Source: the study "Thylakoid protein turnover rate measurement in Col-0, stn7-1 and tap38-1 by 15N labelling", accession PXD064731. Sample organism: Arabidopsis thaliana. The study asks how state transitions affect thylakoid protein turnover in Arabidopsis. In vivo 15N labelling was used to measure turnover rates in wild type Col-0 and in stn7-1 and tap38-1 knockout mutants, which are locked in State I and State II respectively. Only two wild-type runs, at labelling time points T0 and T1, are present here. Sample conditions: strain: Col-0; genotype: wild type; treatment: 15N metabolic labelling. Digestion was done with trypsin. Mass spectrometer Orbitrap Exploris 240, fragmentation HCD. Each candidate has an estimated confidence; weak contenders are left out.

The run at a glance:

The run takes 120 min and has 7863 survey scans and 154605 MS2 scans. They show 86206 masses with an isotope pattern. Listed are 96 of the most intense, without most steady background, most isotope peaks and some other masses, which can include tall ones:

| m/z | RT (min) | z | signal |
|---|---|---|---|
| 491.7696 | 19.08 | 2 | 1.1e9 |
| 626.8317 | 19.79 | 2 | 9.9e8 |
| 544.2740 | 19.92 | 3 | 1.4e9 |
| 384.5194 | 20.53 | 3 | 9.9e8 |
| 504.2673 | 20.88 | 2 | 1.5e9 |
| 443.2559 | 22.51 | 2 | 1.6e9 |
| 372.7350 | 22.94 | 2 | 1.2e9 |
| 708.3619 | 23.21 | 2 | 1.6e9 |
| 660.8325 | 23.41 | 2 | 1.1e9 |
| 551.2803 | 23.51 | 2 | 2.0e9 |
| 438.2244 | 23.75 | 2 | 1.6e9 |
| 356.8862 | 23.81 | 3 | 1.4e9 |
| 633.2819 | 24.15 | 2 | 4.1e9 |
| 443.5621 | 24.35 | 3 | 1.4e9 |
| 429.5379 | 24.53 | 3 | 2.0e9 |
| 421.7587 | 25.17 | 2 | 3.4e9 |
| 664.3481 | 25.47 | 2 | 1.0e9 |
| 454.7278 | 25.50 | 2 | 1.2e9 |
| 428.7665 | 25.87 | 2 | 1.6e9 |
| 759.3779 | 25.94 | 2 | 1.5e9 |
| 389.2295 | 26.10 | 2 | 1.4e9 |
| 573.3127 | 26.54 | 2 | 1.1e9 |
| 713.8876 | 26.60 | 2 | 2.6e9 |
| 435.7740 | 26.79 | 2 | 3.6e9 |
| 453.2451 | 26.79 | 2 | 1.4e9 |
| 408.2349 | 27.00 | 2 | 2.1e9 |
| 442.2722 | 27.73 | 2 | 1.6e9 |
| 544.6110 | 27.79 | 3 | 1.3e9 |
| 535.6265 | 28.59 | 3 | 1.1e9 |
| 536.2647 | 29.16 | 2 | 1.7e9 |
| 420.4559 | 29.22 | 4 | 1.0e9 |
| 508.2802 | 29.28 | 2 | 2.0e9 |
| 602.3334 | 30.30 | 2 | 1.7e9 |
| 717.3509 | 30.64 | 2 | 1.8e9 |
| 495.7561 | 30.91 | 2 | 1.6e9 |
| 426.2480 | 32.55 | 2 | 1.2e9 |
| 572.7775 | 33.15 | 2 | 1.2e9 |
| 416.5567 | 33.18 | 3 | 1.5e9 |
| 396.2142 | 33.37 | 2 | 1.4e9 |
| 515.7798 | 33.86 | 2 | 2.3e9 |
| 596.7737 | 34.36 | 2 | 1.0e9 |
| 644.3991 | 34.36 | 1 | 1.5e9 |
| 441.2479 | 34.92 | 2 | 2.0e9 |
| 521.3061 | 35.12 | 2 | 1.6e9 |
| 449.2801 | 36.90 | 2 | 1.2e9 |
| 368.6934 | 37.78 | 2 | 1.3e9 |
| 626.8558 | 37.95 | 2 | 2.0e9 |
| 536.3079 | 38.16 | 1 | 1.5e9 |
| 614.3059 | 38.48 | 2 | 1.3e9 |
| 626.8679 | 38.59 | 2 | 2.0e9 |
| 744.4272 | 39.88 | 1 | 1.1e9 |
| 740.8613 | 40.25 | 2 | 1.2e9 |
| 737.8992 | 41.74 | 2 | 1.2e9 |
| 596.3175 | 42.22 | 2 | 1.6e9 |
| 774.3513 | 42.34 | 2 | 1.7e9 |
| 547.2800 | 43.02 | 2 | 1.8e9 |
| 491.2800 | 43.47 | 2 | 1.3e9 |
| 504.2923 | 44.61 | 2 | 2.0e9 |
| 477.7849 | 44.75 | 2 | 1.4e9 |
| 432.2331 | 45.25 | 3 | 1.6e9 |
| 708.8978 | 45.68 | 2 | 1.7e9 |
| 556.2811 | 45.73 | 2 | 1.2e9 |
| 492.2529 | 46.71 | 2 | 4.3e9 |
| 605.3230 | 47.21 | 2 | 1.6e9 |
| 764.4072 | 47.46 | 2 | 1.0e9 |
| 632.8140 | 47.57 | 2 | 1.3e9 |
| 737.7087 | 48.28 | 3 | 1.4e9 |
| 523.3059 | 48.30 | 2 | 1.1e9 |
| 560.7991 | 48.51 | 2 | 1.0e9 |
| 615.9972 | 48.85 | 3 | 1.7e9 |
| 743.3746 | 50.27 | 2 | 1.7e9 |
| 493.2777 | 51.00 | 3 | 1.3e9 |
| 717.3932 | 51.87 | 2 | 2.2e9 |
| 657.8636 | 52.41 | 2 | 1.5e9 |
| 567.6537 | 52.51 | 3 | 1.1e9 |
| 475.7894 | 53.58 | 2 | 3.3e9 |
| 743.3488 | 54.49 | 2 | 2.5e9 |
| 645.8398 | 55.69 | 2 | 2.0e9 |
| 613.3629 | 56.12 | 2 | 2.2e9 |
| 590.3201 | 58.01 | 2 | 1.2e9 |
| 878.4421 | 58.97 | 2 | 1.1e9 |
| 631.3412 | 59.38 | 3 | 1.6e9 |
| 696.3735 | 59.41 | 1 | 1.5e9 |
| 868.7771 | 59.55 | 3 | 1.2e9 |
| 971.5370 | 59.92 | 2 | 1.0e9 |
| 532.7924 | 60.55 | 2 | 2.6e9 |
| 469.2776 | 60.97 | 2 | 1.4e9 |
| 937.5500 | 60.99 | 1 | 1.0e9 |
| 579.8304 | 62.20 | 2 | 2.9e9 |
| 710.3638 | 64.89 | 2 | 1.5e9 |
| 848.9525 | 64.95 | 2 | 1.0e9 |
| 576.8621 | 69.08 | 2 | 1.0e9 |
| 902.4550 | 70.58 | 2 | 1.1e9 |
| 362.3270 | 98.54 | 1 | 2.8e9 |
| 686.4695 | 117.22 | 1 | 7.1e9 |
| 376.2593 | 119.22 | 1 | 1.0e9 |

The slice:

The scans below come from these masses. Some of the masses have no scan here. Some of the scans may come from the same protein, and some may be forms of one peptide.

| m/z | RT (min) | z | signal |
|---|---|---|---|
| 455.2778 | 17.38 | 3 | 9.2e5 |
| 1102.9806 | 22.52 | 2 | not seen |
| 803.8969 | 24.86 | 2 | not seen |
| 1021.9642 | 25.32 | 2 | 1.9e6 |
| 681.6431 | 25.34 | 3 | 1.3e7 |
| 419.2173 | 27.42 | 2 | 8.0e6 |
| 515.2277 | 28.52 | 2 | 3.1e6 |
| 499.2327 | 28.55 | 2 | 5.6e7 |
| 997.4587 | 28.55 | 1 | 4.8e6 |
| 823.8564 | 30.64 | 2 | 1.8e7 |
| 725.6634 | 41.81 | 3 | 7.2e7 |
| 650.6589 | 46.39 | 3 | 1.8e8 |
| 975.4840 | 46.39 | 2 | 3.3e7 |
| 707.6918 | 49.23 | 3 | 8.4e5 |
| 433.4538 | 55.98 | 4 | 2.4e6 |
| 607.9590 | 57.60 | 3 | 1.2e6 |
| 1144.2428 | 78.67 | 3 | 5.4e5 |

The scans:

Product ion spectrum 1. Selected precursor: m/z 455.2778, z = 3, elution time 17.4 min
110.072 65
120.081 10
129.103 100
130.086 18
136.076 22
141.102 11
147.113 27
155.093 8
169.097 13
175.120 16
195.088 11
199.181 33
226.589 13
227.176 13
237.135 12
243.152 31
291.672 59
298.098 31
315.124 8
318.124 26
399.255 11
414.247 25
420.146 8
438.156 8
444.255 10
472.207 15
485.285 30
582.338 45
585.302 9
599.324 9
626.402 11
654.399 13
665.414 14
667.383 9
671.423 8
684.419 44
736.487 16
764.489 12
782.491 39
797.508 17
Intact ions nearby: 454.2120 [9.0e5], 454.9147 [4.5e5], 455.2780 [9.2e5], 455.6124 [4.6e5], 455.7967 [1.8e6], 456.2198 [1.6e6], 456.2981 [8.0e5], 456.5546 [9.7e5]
ID: SSLRPLKPAAAPR [high, 99%]
Peak annotations:
175.120	y(1)
291.672	y(6)++
414.247	y(4)
444.255	b(4)
485.285	y(5)
582.338	y(6)
626.402	a(6)
654.399	b(6)
782.491	b(7)

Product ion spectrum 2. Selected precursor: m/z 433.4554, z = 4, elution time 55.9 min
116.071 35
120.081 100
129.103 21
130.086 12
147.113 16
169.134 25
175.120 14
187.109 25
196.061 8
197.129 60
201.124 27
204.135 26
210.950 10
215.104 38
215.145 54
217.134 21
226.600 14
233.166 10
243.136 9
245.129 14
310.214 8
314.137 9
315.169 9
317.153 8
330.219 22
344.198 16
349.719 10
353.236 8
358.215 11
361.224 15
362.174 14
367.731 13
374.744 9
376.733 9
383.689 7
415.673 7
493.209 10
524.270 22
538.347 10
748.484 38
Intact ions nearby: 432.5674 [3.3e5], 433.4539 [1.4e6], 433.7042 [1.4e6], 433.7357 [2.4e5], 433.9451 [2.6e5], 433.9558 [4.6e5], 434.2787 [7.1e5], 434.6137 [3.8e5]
ID: VPFISEDIALEC(cam)EGK with an aluminium ion in place of three protons (+23.958 Da); the site is not settled [low, 40%]
Peak annotations:
120.081	immonium F
129.103	y(1)-H2O
130.086	y(1)-NH3
147.113	y(1)
169.134	a(2)
187.109	y(2)-NH3
197.129	b(2)
204.135	y(2)
315.169	y(3)-H2O
344.198	b(3)
358.215	internal PFI
415.673	y(7)++
493.209	y(4)

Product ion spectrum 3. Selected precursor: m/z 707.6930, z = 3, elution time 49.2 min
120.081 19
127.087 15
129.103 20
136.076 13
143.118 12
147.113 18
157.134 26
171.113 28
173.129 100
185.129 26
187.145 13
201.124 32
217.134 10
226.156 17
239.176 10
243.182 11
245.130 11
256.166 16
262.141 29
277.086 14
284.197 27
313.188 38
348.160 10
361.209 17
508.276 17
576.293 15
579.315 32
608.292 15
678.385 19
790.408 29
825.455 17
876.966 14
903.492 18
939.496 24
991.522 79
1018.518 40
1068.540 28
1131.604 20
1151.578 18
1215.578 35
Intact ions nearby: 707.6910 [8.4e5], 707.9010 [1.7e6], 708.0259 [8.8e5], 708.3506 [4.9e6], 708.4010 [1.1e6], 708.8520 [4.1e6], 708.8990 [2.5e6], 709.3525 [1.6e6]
ID: unassigned

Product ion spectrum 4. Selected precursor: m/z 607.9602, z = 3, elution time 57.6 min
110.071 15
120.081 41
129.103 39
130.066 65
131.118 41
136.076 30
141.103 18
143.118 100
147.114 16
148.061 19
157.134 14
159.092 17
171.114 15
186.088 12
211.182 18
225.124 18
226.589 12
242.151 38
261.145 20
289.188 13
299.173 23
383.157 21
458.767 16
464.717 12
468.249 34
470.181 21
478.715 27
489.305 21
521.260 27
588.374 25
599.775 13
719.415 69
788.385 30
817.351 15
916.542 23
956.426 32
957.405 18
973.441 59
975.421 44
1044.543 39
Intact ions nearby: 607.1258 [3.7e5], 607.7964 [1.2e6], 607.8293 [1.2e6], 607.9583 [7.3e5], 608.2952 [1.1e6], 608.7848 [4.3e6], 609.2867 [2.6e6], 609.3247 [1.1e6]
ID: VPFISEDIALEC(cam)EGKD [very low, 35%]
Peak annotations:
120.081	immonium F
788.385	b(7)

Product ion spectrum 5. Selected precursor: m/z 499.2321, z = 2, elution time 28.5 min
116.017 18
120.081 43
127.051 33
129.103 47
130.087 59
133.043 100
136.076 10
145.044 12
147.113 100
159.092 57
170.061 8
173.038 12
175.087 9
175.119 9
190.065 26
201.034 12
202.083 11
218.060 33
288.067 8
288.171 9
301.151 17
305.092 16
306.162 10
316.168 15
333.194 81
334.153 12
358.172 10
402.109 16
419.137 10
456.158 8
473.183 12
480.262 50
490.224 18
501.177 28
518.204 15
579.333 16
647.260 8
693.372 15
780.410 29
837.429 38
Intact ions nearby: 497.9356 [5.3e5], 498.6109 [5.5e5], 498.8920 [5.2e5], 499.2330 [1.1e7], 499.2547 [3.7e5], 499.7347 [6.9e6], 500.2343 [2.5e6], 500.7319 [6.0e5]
ID: C(cam)GSNVFWK [high, 99%]
Peak annotations:
120.081	immonium F
129.103	y(1)-H2O
130.087	y(1)-NH3
133.043	a(1)
147.113	y(1)
159.092	immonium W
190.065	a(2)
202.083	internal SN
218.060	b(2)
301.151	internal SNV
305.092	b(3)
306.162	internal FW-CO
316.168	y(2)-NH3
333.194	y(2)
334.153	internal FW
358.172	internal GSNV
402.109	b(4)-NH3
419.137	b(4)
480.262	y(3)
490.224	p-H2O++
501.177	b(5)-NH3
518.204	b(5)
579.333	y(4)
647.260	b(6)-H2O
693.372	y(5)
780.410	y(6)
837.429	y(7)

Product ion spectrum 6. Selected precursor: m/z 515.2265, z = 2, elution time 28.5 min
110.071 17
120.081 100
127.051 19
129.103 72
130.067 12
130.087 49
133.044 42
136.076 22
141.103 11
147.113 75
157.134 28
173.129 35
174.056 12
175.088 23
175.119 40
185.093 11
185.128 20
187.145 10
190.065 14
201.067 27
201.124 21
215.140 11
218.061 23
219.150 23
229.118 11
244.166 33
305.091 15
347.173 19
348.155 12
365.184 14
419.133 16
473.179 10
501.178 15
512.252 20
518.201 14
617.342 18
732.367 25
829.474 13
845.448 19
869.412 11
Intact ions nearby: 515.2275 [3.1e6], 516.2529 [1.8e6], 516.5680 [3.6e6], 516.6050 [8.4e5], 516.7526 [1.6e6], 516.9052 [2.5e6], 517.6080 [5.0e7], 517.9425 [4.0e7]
Compared with scan 5, this peptide measures about 31.99 Da heavier. Shared peaks include scan 5's b(2), b(3), b(4), b(5) and y(1). Moved by the same mass: that scan's y(2) to 365.184, y(3) to 512.252, y(7) to 869.412.
ID: C(cam)GSNVFW(diox)K [fairly high, 90%]
Peak annotations:
120.081	immonium F
129.103	y(1)-H2O
130.087	y(1)-NH3
133.044	a(1)
147.113	y(1)
190.065	a(2)
218.061	b(2)
305.091	b(3)
347.173	y(2)-H2O
348.155	y(2)-NH3
365.184	y(2)
419.133	b(4)
501.178	b(5)-NH3
512.252	y(3)
518.201	b(5)
869.412	y(7)

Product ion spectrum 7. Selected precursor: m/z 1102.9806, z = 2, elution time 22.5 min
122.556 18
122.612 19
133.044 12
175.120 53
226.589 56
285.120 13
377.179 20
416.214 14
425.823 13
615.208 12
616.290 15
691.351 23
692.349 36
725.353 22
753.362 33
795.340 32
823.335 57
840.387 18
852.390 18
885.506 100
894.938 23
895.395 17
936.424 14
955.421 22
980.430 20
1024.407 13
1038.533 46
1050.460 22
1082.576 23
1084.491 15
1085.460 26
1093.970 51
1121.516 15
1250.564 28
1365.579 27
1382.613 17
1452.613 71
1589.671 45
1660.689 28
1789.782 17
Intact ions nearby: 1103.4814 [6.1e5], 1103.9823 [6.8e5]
ID: ASSGIEAHSDEANISNNMSDR [high, 99%]
Peak annotations:
175.120	y(1)
285.120	b(4)-H2O
377.179	y(3)
416.214	b(5)
616.290	b(7)
753.362	b(8)
795.340	y(14)++
823.335	y(7)
840.387	b(9)
936.424	y(8)
955.421	b(10)
980.430	y(18)++
1050.460	y(9)
1093.970	p-H2O++
1121.516	y(10)
1250.564	y(11)
1365.579	y(12)
1382.613	b(14)
1452.613	y(13)
1589.671	y(14)
1660.689	y(15)

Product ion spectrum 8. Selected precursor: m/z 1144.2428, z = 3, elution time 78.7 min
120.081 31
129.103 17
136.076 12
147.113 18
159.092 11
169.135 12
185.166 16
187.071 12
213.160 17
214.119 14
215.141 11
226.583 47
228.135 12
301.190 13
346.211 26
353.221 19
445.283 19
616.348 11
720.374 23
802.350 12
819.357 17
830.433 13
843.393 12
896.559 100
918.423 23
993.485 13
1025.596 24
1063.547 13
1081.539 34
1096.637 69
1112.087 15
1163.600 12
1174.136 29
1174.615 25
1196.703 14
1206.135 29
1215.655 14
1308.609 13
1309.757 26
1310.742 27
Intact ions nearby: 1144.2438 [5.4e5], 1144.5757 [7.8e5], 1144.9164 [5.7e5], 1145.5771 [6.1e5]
ID: LVSEGDSMVDSSVVDSVDADINVAEPGVVVVGAAK isolated at M+1 [fairly high, 85%]
Peak annotations:
129.103	y(1)-H2O
147.113	y(1)
185.166	a(2)
187.071	internal EG
213.160	b(2)
214.119	internal NV
228.135	internal IN
346.211	y(4)
353.221	internal PGVV
445.283	y(5)
819.357	b(8)
896.559	y(10)
918.423	b(9)
1025.596	y(11)
1096.637	y(12)
1112.087	y(23)++
1309.757	y(14)

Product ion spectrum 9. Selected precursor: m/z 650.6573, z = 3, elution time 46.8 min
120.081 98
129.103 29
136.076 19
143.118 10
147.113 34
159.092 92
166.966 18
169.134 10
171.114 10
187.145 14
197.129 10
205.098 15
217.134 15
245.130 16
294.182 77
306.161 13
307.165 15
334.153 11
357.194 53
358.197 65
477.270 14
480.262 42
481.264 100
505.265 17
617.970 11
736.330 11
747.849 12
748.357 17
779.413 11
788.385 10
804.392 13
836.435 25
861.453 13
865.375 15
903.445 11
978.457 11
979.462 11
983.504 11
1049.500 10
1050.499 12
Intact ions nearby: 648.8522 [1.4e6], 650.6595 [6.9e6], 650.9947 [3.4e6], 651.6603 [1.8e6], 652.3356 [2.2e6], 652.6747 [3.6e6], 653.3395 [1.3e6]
ID: VPFISEDIALEC(cam)EGKDK [fairly high, 90%]
Peak annotations:
120.081	immonium F
129.103	y(1)-H2O
147.113	y(1)
169.134	a(2)
197.129	b(2)
736.330	y(6)
788.385	b(7)
865.375	y(7)
978.457	y(8)
979.462	y(8) M+1
1049.500	y(9)
1050.499	y(9) M+1

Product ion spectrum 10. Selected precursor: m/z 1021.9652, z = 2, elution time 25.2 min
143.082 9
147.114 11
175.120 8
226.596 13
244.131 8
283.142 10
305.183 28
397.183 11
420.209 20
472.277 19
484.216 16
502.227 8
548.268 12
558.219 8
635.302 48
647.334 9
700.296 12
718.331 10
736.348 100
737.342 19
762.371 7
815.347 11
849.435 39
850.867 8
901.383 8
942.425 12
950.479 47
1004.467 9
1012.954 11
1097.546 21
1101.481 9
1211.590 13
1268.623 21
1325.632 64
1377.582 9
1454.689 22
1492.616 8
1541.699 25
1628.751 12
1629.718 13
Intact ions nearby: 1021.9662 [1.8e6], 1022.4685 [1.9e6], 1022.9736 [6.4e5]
ID: AATGGGSSEGGNFTITSQDGTK [high, 99%]
Peak annotations:
143.082	b(2)
147.114	y(1)
244.131	b(3)
283.142	b(4)-H2O
305.183	y(3)
397.183	b(6)-H2O
420.209	y(4)
484.216	b(7)-H2O
502.227	b(7)
548.268	y(5)
635.302	y(6)
700.296	b(9)-H2O
718.331	y(7)-H2O
736.348	y(7)
849.435	y(8)
942.425	y(20)-NH3++
950.479	y(9)
1012.954	p-H2O++
1097.546	y(10)
1211.590	y(11)
1268.623	y(12)
1325.632	y(13)
1454.689	y(14)
1541.699	y(15)
1628.751	y(16)

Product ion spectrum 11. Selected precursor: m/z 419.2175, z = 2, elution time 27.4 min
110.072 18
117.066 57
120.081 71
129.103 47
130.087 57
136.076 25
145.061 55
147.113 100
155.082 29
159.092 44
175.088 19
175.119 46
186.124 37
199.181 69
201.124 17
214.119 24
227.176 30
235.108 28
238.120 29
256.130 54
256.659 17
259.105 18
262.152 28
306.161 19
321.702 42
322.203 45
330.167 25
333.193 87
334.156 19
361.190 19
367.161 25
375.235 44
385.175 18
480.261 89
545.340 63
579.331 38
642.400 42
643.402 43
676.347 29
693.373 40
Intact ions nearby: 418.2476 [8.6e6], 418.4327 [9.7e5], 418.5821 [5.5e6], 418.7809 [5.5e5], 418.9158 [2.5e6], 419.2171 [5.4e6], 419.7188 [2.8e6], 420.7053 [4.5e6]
Compared with scan 5, the neutral mass is about 160.03 Da lighter. Shared peaks include that scan's y(1), y(2), y(3), y(4) and y(5). Shifted by that mass: scan 5's b(3) to 145.061 (b(2) here), b(4) to 259.105 (b(3) here).
ID: GSNVFWK [high, 99%]
Peak annotations:
117.066	a(2)
120.081	immonium F
129.103	y(1)-H2O
130.087	y(1)-NH3
145.061	b(2)
147.113	y(1)
159.092	immonium W
186.124	internal NV-CO
214.119	internal NV
259.105	b(3)
306.161	internal FW-CO
333.193	y(2)
334.156	internal FW
361.190	internal NVF
480.261	y(3)
579.331	y(4)
676.347	y(5)-NH3
693.373	y(5)

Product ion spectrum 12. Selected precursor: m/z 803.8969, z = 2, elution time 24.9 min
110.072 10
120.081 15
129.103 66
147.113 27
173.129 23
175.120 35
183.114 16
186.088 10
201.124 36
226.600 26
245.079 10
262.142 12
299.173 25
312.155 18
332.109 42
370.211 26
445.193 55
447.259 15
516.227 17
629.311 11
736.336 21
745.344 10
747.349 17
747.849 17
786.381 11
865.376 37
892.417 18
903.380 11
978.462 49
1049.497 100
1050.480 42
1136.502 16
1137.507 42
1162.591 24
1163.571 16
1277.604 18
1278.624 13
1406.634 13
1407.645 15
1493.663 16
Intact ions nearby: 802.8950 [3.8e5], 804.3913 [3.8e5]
Against scan 9, this peptide measures about 343.17 Da lighter. Shared peaks include scan 9's y(1), y(6), y(7), y(8) and y(9).
ID: ISEDIALEC(cam)EGKDK [fairly high, 90%]
Peak annotations:
129.103	y(1)-H2O
147.113	y(1)
173.129	a(2)
183.114	b(2)-H2O
201.124	b(2)
245.079	internal ED
262.142	y(2)
312.155	b(3)-H2O
332.109	internal SED
445.193	b(4)
447.259	y(4)
629.311	b(6)
736.336	y(6)
747.349	y(13)++
747.849	y(13)++ M+1
865.376	y(7)
978.462	y(8)
1049.497	y(9)
1162.591	y(10)
1277.604	y(11)
1406.634	y(12)
1407.645	y(12) M+1
1493.663	y(13)

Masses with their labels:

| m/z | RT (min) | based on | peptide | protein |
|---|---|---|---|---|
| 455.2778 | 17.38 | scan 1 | SSLRPLKPAAAPR | TOC159 |
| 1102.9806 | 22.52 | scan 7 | ASSGIEAHSDEANISNNMSDR | TOC159 |
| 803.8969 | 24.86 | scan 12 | ISEDIALEC(cam)EGKDK | PSAN |
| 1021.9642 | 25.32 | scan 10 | AATGGGSSEGGNFTITSQDGTK | TOC159 |
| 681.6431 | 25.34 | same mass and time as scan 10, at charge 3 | AATGGGSSEGGNFTITSQDGTK | TOC159 |
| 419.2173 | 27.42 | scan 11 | GSNVFWK | PSAN |
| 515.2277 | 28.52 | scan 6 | C(cam)GSNVFW(diox)K | PSAN |
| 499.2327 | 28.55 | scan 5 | C(cam)GSNVFWK | PSAN |
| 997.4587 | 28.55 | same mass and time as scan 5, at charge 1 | C(cam)GSNVFWK | PSAN |
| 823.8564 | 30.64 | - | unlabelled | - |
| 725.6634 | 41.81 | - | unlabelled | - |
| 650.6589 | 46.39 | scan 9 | VPFISEDIALEC(cam)EGKDK | PSAN |
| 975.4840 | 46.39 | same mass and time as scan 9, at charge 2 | VPFISEDIALEC(cam)EGKDK | PSAN |
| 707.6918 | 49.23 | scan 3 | unlabelled | - |
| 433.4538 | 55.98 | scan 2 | VPFISEDIALEC(cam)EGK, carrying an aluminium ion in place of three protons (+23.958 Da) at an undetermined site (only a guess) | PSAN, if the peptide is right |
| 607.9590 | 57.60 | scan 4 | VPFISEDIALEC(cam)EGKD (only a guess) | PSAN, if the peptide is right |
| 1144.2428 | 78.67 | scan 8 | LVSEGDSMVDSSVVDSVDADINVAEPGVVVVGAAK isolated at M+1 | TOC159 |

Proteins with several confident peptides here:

- Scans 1, 7, 8 and 10: 4 peptides of Translocase of chloroplast 159, chloroplastic (TOC159, O81283). These scans cover residues 459-493, 657-677, 712-733 and 745-757 of its 1503 residues.
- Scans 5, 6, 9, 11 and 12: 4 peptides of Photosystem I reaction center subunit N, chloroplastic (PSAN, P49107). These scans cover residues 144-160 and 163-170 of its 171 residues. Scans 2 and 4 may belong here too.